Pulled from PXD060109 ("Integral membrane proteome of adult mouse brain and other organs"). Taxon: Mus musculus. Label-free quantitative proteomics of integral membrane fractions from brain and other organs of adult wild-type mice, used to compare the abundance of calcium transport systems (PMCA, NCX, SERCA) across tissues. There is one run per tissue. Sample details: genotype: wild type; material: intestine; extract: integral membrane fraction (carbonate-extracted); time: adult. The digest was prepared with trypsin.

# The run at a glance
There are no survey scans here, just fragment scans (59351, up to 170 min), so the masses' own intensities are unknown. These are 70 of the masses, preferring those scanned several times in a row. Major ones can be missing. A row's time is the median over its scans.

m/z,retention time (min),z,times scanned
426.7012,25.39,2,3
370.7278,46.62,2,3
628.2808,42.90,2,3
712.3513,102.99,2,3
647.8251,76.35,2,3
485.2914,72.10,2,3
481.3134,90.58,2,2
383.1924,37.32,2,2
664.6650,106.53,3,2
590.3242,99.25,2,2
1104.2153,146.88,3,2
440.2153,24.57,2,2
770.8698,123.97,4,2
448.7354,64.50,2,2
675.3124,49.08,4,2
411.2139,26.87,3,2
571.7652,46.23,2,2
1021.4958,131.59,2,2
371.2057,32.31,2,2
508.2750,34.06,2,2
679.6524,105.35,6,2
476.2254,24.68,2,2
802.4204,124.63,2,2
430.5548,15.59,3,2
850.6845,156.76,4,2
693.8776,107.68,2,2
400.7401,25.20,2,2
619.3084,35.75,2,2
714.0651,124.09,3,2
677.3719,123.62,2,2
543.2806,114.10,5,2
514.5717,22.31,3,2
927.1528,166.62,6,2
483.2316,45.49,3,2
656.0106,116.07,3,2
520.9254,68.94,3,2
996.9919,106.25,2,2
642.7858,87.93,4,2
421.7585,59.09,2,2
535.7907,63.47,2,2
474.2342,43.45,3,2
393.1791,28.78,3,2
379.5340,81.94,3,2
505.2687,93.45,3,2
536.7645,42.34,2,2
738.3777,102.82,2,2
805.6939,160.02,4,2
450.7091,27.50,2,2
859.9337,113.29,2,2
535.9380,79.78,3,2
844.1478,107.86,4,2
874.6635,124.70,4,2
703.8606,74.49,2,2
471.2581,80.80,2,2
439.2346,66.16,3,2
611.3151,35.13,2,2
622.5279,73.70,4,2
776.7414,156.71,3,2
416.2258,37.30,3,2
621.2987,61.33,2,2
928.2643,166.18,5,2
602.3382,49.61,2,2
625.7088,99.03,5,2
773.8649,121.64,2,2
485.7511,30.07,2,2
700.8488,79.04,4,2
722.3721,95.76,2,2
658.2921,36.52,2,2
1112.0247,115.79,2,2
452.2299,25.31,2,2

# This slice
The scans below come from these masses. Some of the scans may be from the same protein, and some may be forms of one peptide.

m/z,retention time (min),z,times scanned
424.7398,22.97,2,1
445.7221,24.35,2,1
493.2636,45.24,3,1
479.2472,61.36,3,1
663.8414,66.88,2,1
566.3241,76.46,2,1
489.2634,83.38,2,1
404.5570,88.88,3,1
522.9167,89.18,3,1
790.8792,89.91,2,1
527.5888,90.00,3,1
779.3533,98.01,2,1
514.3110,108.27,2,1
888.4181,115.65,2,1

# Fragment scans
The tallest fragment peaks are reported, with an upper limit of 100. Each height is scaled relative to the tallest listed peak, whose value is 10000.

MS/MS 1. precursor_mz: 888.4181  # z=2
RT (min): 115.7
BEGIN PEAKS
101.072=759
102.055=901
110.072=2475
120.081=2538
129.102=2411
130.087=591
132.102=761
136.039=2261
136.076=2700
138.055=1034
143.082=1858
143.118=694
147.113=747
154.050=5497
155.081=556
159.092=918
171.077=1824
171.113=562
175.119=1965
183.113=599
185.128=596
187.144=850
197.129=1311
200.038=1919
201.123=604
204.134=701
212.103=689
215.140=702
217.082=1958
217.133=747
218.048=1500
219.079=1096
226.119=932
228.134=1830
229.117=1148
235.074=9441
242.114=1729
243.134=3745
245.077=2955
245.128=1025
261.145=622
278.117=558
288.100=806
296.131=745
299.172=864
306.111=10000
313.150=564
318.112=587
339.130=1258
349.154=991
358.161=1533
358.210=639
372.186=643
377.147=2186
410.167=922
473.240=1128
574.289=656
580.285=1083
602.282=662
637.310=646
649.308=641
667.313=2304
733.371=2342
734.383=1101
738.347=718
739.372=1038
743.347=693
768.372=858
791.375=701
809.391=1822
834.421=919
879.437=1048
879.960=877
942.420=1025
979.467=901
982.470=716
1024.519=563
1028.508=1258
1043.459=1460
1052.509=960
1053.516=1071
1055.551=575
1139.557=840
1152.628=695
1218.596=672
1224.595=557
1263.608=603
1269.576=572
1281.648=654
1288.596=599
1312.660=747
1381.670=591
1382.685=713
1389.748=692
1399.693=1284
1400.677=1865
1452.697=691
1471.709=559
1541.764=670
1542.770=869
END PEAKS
Ions assigned:
- Imm-E, 102.055
- Imm-H, 110.072
- Imm-F, 120.081
- y1, 132.102
- b2-CH4SO, 171.077
- b2, 235.074
- b3-CH4SO, 242.114
- y2-H2O, 243.134
- y2, 261.145
- a3, 278.117
- b3-H2O, 288.100
- b3, 306.111
- b4-CH4SO, 313.150
- a4, 349.154
- y3-H2O, 358.161
- PFL internal, 358.210
- SGNL internal, 372.186
- b4, 377.147
- PFLD internal, 473.240
- PFLDE internal, 602.282
- y6, 733.371
- y7, 834.421
- b10, 942.420
- b11-CH4SO, 979.467
- y9, 1028.508
- b11, 1043.459
- b13-H2O, 1269.576
- y12, 1312.660
- y13-H2O, 1381.670
- y13-NH3, 1382.685
- y13, 1399.693
- b14, 1400.677
- y14-H2O, 1452.697
- y15, 1541.764
- y15 iso1, 1542.770
Top hit: SM(ox)AASGNLGHTPFLDEL
Match probability: 0.99

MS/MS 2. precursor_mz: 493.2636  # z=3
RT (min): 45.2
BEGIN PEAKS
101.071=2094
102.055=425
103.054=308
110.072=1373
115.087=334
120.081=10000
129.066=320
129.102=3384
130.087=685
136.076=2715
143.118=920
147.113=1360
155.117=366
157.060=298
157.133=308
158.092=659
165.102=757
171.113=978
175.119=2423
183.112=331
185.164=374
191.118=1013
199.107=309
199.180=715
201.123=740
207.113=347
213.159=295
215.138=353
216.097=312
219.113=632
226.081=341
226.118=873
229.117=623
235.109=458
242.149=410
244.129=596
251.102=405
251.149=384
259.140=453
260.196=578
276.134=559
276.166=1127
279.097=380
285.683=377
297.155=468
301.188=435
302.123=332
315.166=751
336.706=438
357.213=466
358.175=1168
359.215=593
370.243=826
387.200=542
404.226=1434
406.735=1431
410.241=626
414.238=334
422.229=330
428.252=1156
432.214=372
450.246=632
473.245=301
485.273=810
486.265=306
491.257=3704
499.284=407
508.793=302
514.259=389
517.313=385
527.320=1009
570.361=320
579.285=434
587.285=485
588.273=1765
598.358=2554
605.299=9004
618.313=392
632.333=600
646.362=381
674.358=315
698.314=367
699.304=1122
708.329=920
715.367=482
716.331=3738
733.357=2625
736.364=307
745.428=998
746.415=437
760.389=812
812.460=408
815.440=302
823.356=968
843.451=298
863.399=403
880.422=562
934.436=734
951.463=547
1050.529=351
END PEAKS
Ions assigned:
- Imm-Q, 101.071
- Imm-F, 120.081
- AV-CO internal, 143.118
- y1-NH3, 158.092
- AV internal, 171.113
- y1, 175.119
- AF-CO internal, 191.118
- a2, 201.123
- SQ internal, 216.097
- AF internal, 219.113
- b2, 229.117
- AVA internal, 242.149
- DK internal, 244.129
- y2-NH3, 259.140
- FQ internal, 276.134
- y2, 276.166
- DKA internal, 315.166
- b3, 357.213
- y6-H2O 2+, 358.175
- KAVA internal, 370.243
- y3-NH3, 387.200
- y3, 404.226
- b4-H2O, 410.241
- b4, 428.252
- y4-H2O, 473.245
- y4, 491.257
- b5, 527.320
- a6, 570.361
- y5-H2O, 587.285
- y5-NH3, 588.273
- b6, 598.358
- y5, 605.299
- y6-NH3, 716.331
- y6, 733.357
- b7, 745.428
- y7-NH3, 863.399
- y7, 880.422
- y8-NH3, 934.436
- y8, 951.463
- y9, 1050.529
Top hit: IDKAVAFQNSQTR
Match probability: 0.99

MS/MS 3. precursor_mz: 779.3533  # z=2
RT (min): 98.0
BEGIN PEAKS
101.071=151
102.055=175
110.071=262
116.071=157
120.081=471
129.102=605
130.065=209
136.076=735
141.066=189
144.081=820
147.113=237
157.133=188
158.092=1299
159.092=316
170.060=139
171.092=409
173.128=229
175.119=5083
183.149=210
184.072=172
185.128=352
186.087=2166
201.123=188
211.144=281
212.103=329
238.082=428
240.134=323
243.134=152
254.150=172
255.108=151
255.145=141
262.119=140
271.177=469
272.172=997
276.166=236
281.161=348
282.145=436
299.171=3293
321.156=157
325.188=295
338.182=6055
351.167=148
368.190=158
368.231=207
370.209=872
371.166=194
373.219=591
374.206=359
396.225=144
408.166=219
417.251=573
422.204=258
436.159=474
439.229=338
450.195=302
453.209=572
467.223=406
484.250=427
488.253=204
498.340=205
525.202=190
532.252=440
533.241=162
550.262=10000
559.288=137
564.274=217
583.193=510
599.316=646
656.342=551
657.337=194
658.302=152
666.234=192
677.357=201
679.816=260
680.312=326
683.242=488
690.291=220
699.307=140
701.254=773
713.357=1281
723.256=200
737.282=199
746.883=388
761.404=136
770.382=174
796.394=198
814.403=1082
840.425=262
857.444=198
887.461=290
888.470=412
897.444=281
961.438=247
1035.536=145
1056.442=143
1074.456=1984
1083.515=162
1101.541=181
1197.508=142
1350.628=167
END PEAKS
Ions assigned:
- Imm-Y, 136.076
- AL-CO internal, 157.133
- a2, 158.092
- y1, 175.119
- PL-CO internal, 183.149
- AL internal, 185.128
- b2, 186.087
- PL internal, 211.144
- NP internal, 212.103
- a3, 271.177
- b3-H2O, 281.161
- b3-NH3, 282.145
- b3, 299.171
- y2-NH3, 321.156
- NPL internal, 325.188
- y2, 338.182
- b4, 370.209
- PLY internal, 374.206
- LANP internal, 396.225
- y3, 453.209
- b5-NH3, 467.223
- b5, 484.250
- NPLY internal, 488.253
- PLYC(triox) internal, 525.202
- y4-H2O, 532.252
- y4-NH3, 533.241
- y4, 550.262
- b6-NH3, 564.274
- b7-NH3, 677.357
- y5-H2O, 683.242
- y5, 701.254
- PLYC(triox)PD internal, 737.282
- b8-NH3, 840.425
- b8, 857.444
- y8-H2O, 1056.442
- y8, 1074.456
Top hit: NALANPLYC(triox)PDYR
Match probability: 0.90

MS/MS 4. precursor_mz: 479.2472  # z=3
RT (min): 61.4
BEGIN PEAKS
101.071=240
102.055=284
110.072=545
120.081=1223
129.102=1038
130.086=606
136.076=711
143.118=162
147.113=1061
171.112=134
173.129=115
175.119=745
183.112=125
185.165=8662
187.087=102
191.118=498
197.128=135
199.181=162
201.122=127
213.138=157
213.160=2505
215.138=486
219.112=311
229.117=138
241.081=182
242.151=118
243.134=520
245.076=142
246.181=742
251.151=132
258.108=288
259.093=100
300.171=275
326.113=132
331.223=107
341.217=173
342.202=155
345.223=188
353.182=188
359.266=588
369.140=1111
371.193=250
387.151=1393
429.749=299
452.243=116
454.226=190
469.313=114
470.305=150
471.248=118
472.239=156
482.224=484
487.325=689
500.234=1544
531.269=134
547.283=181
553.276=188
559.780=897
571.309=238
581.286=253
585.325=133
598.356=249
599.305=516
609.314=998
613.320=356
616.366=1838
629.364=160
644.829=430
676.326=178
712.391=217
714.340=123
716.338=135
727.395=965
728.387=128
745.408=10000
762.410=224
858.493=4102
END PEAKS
Ions assigned:
- Imm-E, 102.055
- Imm-F, 120.081
- y1, 175.119
- a2, 191.118
- b2, 219.112
- b3-H2O, 300.171
- y2, 331.223
- y8 2+, 452.243
- y9-NH3 2+, 472.239
- y10 2+, 531.269
- y11 2+, 559.780
- y12 2+, 609.314
- y13 2+, 644.829
- y5, 676.326
- y6-NH3, 716.338
Top hit: FAVGTGGLGSEERR
Match probability: 0.90
Likely also present: VLEEQLVK (2+, m/z 479.28): y1 147.113, b2 213.160, y2 246.181, b3 342.202, y3 359.266, y4 487.325, b5 599.305, y5 616.366, b6 712.391, y6 745.408, y7 858.493

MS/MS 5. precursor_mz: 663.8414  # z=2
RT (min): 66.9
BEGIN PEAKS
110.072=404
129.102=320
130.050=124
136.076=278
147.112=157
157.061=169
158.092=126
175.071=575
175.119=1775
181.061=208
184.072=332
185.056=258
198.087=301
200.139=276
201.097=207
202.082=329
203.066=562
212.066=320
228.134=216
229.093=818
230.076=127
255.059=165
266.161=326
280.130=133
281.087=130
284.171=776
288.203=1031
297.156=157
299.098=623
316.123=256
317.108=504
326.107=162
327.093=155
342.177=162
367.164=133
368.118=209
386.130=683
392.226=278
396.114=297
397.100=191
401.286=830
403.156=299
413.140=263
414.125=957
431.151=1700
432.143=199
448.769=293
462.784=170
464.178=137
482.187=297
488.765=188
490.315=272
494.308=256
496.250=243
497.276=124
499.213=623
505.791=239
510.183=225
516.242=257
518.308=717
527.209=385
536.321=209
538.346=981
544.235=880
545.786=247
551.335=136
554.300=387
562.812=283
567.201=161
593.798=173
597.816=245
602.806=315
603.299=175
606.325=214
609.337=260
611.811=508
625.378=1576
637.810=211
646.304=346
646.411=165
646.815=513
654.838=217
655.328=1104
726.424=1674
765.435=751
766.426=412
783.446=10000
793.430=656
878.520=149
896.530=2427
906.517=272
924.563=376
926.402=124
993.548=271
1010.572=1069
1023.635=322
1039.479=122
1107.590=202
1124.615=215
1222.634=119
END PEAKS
Ions assigned:
- Imm-H, 110.072
- y1-NH3, 158.092
- a2, 175.071
- y1, 175.119
- SN-H2O internal, 184.072
- b2-H2O, 185.056
- NL-CO internal, 200.139
- NN-CO internal, 201.097
- SN internal, 202.082
- b2, 203.066
- NL internal, 228.134
- NN internal, 229.093
- y2, 288.203
- b3-H2O, 299.098
- SNN internal, 316.123
- b3, 317.108
- NNL internal, 342.177
- y7 2+, 392.226
- y3, 401.286
- a4, 403.156
- b4-H2O, 413.140
- b4-NH3, 414.125
- b4, 431.151
- y8 2+, 448.769
- y9-NH3 2+, 497.276
- y9 2+, 505.791
- a5, 516.242
- b5-NH3, 527.209
- y4, 538.346
- b5, 544.235
- y10-NH3 2+, 554.300
- y10 2+, 562.812
- y11-NH3 2+, 597.816
- y11 2+, 606.325
- y5, 625.378
- prec-H2O 2+, 654.838
- prec-NH3 2+, 655.328
- y6, 726.424
- y7-H2O, 765.435
- y7-NH3, 766.426
- y7, 783.446
- y8-H2O, 878.520
- y8, 896.530
- b9, 926.402
- y9-NH3, 993.548
- y9, 1010.572
- b10, 1039.479
- y10-NH3, 1107.590
- y10, 1124.615
Top hit: DSNNLGTSHLLR
Match probability: 0.99

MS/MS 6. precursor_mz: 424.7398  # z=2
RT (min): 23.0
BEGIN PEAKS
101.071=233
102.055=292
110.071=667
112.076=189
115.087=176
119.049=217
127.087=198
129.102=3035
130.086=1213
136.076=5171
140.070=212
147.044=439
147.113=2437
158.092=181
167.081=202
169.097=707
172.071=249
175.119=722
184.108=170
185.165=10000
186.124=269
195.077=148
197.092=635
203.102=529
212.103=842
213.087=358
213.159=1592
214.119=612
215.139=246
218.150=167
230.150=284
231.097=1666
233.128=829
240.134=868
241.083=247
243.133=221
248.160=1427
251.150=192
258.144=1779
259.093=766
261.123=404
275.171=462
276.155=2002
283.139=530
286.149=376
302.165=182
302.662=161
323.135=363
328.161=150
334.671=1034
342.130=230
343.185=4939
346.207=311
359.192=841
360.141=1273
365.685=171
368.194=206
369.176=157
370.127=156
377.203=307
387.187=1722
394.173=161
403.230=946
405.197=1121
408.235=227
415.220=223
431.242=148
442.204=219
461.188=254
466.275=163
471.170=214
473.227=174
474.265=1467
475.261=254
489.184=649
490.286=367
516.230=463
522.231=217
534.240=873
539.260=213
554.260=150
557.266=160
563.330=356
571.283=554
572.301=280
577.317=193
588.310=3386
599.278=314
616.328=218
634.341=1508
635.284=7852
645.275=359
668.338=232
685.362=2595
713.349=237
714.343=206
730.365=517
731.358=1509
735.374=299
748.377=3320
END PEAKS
Ions assigned:
- y1-H2O, 129.102
- y1-NH3, 130.086
- y1, 147.113
- y2-H2O, 230.150
- y2, 248.160
- b4, 359.192
- y7 2+, 368.194
- y3, 377.203
- y4, 490.286
- y5, 577.317
Top hit: LASSLT(fo)TK
Match probability: 0.25
Close rivals: LASSLTT(fo)K, probability 0.15

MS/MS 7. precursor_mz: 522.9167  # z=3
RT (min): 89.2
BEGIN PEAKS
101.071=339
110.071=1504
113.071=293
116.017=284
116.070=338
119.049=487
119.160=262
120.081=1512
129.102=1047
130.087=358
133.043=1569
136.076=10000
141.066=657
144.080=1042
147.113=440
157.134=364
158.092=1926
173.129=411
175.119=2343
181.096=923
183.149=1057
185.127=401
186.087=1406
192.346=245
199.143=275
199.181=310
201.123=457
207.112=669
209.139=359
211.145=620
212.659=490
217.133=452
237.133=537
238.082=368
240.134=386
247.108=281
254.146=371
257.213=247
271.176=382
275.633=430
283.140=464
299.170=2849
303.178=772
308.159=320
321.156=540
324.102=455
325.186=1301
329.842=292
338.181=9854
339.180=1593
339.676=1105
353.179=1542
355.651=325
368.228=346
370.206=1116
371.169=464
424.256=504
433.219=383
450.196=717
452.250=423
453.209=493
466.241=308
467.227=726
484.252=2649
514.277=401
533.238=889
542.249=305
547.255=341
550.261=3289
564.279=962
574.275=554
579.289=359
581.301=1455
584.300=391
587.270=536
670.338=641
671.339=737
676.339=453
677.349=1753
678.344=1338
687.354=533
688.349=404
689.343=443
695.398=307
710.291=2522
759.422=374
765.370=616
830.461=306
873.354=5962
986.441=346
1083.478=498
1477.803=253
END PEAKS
Relative to scan 3, the neutral mass is about 9.04 Da heavier. The peaks in common include scan 3's b2, b3, b4, b5, y1, y2, y3 and y4. Shifted by that mass: that scan's y5 to 710.291.
Ions assigned:
- Imm-C(cam), 133.043
- Imm-Y, 136.076
- AL-CO internal, 157.134
- a2, 158.092
- y1, 175.119
- PL-CO internal, 183.149
- AL internal, 185.127
- b2, 186.087
- PL internal, 211.145
- a3, 271.176
- y4 2+, 275.633
- ANP internal, 283.140
- b3, 299.170
- y2-NH3, 321.156
- YC(cam) internal, 324.102
- NPL internal, 325.186
- y2, 338.181
- b4-NH3, 353.179
- y5 2+, 355.651
- b4, 370.206
- y3, 453.209
- b5-H2O, 466.241
- b5-NH3, 467.227
- b5, 484.252
- y4-NH3, 533.238
- y8 2+, 542.249
- y4, 550.261
- b6-NH3, 564.279
- b6, 581.301
- y5, 710.291
- y6, 873.354
- y7, 986.441
Top hit: NALANPLYC(cam)PDYR
Match probability: 0.99

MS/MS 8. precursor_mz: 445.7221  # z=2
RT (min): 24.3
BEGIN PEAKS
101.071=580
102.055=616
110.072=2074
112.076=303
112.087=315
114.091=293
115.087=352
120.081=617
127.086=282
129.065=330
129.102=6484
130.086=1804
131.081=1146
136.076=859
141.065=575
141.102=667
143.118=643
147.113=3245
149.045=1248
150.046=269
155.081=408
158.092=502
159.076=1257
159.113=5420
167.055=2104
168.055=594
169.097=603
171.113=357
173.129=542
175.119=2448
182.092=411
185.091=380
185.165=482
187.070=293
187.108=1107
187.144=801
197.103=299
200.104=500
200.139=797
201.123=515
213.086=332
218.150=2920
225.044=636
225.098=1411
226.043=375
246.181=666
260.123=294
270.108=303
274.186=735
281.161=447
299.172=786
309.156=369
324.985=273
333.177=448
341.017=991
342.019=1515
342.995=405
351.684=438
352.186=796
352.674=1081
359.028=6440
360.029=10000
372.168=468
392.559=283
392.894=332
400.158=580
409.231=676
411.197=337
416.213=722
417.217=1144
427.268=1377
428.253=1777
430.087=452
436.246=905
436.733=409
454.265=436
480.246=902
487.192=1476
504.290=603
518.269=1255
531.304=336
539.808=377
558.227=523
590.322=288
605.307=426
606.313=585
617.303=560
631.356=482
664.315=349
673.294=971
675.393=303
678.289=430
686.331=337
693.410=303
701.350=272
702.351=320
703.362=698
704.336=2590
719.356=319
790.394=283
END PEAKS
Ions assigned:
- Imm-H, 110.072
- Imm-F, 120.081
- y1-H2O, 129.102
- y1-NH3, 130.086
- y1, 147.113
- a2, 159.113
- b2-H2O, 169.097
- b2, 187.108
- y2-H2O, 200.139
- y2-NH3, 201.123
- y2, 218.150
- y5 2+, 309.156
- y3, 333.177
- y6 2+, 352.674
- SHF internal, 372.168
- b4, 411.197
- y4, 480.246
- SHFD internal, 487.192
- y5, 617.303
- b6, 673.294
- y6-H2O, 686.331
- y6, 704.336
Top hit: SVSHFDAK
Match probability: 0.99

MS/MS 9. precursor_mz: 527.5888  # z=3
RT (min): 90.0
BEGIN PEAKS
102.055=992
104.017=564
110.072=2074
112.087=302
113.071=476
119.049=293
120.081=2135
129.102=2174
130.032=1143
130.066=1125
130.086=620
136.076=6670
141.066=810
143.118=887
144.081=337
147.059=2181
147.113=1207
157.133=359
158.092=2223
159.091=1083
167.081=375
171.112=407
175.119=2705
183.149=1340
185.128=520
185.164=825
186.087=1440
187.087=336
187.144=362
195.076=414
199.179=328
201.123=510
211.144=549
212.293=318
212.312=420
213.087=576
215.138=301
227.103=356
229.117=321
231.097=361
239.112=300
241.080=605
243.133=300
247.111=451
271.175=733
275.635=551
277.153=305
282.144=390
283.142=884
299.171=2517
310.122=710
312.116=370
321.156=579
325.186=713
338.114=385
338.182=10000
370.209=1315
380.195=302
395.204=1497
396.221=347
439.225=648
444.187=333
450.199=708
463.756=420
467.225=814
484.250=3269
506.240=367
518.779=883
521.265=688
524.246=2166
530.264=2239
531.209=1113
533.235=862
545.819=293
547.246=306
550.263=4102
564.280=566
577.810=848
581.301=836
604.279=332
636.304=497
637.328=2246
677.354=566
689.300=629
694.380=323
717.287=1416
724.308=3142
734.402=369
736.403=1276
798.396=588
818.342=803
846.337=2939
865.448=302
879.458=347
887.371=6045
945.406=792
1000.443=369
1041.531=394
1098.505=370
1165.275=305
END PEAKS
Compared with scan 7, this peptide measures about 14.02 Da heavier. Recurring here: scan 7's b3, b4, b5, b6, y1, y2, y4 and y4 2+. Shifted by that mass: scan 7's y5 to 724.308, y6 to 887.371, y7 to 1000.443.
Ions assigned:
- Imm-R-NH3, 112.087
- Imm-Y, 136.076
- AL-CO internal, 157.133
- a2, 158.092
- y1, 175.119
- PL-CO internal, 183.149
- AL internal, 185.128
- b2, 186.087
- PL internal, 211.144
- PD internal, 213.087
- a3, 271.175
- y4 2+, 275.635
- LY internal, 277.153
- b3-NH3, 282.144
- ANP internal, 283.142
- b3, 299.171
- YC(pam)-CO internal, 310.122
- y2-NH3, 321.156
- NPL internal, 325.186
- YC(pam) internal, 338.114
- y2, 338.182
- b4, 370.209
- LANP internal, 396.221
- y6 2+, 444.187
- b5-NH3, 467.225
- b5, 484.250
- y4-NH3, 533.235
- y4, 550.263
- b6-NH3, 564.280
- b6, 581.301
- b7-NH3, 677.354
- b7, 694.380
- y5, 724.308
- y6, 887.371
- y7, 1000.443
Top hit: NALANPLYC(pam)PDYR
Match probability: 0.90

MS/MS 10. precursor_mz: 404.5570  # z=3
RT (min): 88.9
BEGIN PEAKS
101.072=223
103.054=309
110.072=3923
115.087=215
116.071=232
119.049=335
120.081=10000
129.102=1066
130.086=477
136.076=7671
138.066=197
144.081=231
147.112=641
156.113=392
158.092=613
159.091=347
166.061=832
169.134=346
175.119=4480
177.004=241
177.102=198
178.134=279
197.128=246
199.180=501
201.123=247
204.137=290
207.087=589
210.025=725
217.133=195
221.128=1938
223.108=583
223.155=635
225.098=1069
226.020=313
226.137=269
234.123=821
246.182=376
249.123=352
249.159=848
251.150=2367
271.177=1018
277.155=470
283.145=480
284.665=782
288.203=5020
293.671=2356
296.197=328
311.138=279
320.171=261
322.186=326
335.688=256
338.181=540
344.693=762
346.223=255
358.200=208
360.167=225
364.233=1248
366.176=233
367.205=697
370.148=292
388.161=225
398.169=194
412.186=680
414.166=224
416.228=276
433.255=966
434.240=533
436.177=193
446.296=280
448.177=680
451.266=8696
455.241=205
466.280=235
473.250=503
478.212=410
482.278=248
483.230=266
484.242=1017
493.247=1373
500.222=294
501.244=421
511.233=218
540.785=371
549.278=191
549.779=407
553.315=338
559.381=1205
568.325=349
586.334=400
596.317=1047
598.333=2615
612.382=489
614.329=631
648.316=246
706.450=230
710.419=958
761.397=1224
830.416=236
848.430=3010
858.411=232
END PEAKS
Ions assigned:
- Imm-H, 110.072
- Imm-F, 120.081
- Imm-Y, 136.076
- y1-NH3, 158.092
- y1, 175.119
- a2, 199.180
- HS-H2O internal, 207.087
- b4-H2O 2+, 217.133
- LH-CO internal, 223.155
- HS internal, 225.098
- b4 2+, 226.137
- YL-CO internal, 249.159
- LH internal, 251.150
- y2-NH3, 271.177
- YL internal, 277.155
- YF-CO internal, 283.145
- y2, 288.203
- YF internal, 311.138
- LHS-H2O internal, 320.171
- LHS internal, 338.181
- b3-H2O, 346.223
- b3, 364.233
- HSY-H2O internal, 370.148
- HSY internal, 388.161
- SYF internal, 398.169
- b4-H2O, 433.255
- y3-NH3, 434.240
- b4, 451.266
- y7-H2O 2+, 484.242
- y7 2+, 493.247
- LHSY internal, 501.244
- y8-H2O 2+, 540.785
- a5, 586.334
- b5-H2O, 596.317
- y4, 598.333
- b5, 614.329
- b6, 761.397
- y6-H2O, 830.416
- y6, 848.430
Top hit: LLHSYFYLR
Match probability: 0.99

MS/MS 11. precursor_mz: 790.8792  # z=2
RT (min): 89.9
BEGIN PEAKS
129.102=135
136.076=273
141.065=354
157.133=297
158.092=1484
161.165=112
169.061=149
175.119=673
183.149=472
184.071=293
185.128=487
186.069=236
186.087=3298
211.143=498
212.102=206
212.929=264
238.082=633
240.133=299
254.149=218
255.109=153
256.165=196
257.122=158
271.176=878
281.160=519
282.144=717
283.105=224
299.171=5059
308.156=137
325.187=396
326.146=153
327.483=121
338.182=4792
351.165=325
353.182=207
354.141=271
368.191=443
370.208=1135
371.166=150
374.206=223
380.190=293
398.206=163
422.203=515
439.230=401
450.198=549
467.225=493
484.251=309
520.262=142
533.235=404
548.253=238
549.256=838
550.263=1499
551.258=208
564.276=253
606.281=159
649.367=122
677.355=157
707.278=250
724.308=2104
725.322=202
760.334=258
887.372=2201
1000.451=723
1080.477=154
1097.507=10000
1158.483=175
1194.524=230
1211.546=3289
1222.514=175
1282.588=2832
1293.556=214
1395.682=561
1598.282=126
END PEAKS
Ions assigned: none made
Top hit: unknown

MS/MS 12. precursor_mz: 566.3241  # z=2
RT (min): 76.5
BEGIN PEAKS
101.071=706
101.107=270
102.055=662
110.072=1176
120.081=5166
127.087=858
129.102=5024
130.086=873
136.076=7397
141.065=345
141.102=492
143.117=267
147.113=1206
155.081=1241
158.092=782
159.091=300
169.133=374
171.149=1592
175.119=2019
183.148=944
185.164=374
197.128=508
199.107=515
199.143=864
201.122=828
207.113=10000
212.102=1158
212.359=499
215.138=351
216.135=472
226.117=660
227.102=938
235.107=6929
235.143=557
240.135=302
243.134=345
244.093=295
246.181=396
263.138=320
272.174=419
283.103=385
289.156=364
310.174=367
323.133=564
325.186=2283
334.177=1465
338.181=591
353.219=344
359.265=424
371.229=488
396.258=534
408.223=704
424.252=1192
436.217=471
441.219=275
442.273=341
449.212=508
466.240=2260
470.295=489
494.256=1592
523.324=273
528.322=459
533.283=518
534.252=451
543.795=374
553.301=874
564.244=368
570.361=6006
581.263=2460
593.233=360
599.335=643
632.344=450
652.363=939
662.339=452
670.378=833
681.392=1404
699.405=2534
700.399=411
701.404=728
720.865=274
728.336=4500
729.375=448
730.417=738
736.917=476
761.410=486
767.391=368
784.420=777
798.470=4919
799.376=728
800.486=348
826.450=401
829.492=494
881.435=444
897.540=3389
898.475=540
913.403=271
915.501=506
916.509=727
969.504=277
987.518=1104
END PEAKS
Ions assigned:
- Imm-K, 101.107
- Imm-E, 102.055
- y1-H2O, 129.102
- y1-NH3, 130.086
- Imm-Y, 136.076
- y1, 147.113
- VV-CO internal, 171.149
- EP-CO internal, 199.107
- VV internal, 199.143
- a2, 207.113
- PN internal, 212.102
- EP internal, 227.102
- b2, 235.107
- YV-CO internal, 235.143
- y2, 246.181
- YV internal, 263.138
- PNL internal, 325.186
- b3, 334.177
- y3, 359.265
- PNLV internal, 424.252
- y5, 570.361
- y6-H2O, 681.392
- y6, 699.405
- y7, 798.470
- y8, 897.540
Top hit: AYVVEPNLVK
Match probability: 0.99
Likely also present: GPAPLGTFQVTTPQRK (3+, m/z 566.65): b2 155.081, b3 226.117, y4 528.322, y6 730.417, y7 829.492

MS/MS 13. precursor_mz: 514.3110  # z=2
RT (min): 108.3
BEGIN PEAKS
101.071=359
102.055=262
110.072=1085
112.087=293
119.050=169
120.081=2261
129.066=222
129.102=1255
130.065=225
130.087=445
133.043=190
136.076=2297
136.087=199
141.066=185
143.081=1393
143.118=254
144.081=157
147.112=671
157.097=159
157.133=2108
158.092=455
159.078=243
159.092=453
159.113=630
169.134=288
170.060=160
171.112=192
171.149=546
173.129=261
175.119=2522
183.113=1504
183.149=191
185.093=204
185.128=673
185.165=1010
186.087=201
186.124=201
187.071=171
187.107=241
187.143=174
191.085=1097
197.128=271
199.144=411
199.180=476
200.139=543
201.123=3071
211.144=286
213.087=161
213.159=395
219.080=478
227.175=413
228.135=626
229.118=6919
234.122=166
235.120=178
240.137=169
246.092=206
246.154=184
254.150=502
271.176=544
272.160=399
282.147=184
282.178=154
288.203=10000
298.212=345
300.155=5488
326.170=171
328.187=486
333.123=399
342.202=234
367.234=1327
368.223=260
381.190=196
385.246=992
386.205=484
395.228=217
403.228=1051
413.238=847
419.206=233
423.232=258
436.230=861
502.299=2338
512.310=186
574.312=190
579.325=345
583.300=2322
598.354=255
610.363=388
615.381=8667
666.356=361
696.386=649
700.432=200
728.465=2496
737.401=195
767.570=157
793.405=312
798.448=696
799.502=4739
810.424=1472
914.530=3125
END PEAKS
Ions assigned:
- Imm-R-NH3, 112.087
- AI-CO internal, 157.133
- y1-NH3, 158.092
- DA-CO internal, 159.078
- y1, 175.119
- AI internal, 185.128
- LV-CO internal, 185.165
- DA internal, 187.071
- IL-CO internal, 199.180
- a2, 201.123
- LV internal, 213.159
- IL internal, 227.175
- b2, 229.118
- y2-NH3, 271.176
- a3, 272.160
- b3-H2O, 282.147
- y2, 288.203
- AIL internal, 298.212
- b3, 300.155
- LVD internal, 328.187
- a4, 385.246
- y3-NH3, 386.205
- b4-H2O, 395.228
- y3, 403.228
- b4, 413.238
- y4, 502.299
- y5-NH3, 598.354
- y5, 615.381
- y6, 728.465
- y7, 799.502
- y8, 914.530
Top hit: LDAILVDLR
Match probability: 0.99
Likely also present: SMNIFGGFR (2+, m/z 514.75): b2 219.080, b3 333.123, y4 436.230, y5 583.300, y6 696.386, y7 810.424

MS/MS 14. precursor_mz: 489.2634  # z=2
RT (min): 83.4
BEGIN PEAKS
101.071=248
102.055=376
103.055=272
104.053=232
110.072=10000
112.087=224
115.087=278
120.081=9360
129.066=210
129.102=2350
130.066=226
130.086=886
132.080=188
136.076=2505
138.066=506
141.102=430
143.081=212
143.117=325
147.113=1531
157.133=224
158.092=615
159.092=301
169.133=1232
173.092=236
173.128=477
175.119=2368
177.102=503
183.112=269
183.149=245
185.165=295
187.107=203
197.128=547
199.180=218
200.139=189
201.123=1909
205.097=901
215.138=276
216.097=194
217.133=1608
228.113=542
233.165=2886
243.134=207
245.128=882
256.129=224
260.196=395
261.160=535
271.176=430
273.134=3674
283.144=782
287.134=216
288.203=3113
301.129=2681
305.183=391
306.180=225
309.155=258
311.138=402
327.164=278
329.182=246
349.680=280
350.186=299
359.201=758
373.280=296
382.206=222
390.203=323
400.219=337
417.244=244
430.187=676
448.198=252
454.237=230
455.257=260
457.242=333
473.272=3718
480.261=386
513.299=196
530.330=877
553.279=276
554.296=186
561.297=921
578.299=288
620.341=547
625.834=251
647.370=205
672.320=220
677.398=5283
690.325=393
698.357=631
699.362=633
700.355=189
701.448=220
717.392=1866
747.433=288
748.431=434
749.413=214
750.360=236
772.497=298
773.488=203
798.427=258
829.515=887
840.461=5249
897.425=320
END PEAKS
Ions assigned:
- Imm-E, 102.055
- Imm-H, 110.072
- Imm-R-NH3, 112.087
- Imm-F, 120.081
- Imm-Y, 136.076
- y1-NH3, 158.092
- y1, 175.119
- LE-CO internal, 215.138
- FL-CO internal, 233.165
- LE internal, 243.134
- FL internal, 261.160
- y2-NH3, 271.176
- a2, 273.134
- YF-CO internal, 283.144
- y2, 288.203
- b2, 301.129
- YF internal, 311.138
- FLE internal, 390.203
- y3-NH3, 400.219
- y3, 417.244
- b3-H2O, 430.187
- b3, 448.198
- prec-H2O 2+, 480.261
- y4-NH3, 513.299
- y4, 530.330
- b5-H2O, 672.320
- y5, 677.398
- b5, 690.325
- y6, 840.461
Top hit: HYFLELR
Match probability: 0.99
Likely also present: FGATNIILK (2+, m/z 488.79): y1 147.113, b2 205.097, y2 260.196, y3 373.280, b7 717.392, y7 772.497, y8 829.515

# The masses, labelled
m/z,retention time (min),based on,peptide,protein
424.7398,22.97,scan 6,LASSLT(fo)TK (only a guess),"Uqcrc2, if the peptide is right"
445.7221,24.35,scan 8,SVSHFDAK,Pgap4
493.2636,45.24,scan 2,IDKAVAFQNSQTR,Uqcrc2
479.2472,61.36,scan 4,FAVGTGGLGSEERR,B3galt6
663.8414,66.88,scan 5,DSNNLGTSHLLR,Uqcrc2
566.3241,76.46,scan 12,AYVVEPNLVK,Pgap4
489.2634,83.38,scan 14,HYFLELR,Pgap4
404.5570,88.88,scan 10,LLHSYFYLR,Pgap4
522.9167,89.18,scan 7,NALANPLYC(cam)PDYR,Uqcrc2
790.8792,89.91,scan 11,not assigned,-
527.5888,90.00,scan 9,NALANPLYC(pam)PDYR,Uqcrc2
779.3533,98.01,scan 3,NALANPLYC(triox)PDYR,Uqcrc2
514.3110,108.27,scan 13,LDAILVDLR,B3galt6
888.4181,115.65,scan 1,SM(ox)AASGNLGHTPFLDEL,Uqcrc2

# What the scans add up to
- Scans 1, 2, 3, 5, 7 and 9: 4 peptides of Cytochrome b-c1 complex subunit 2, mitochondrial (Uqcrc2, Q9DB77). These scans cover residues 73-84, 160-172, 184-196 and 437-453 of its 453 residues. Scan 6 may belong here too.
- Scans 4 and 13: 2 peptides of Beta-1,3-galactosyltransferase 6 (B3galt6, Q91Z92). These scans cover residues 90-103 and 159-167 of its 325 residues.
- Scans 8, 10, 12 and 14: 4 peptides of GPI-N-acetylgalactosamine transferase PGAP4 (Pgap4, Q91YV9). These scans cover residues 46-54, 149-156, 311-317 and 377-386 of its 403 residues.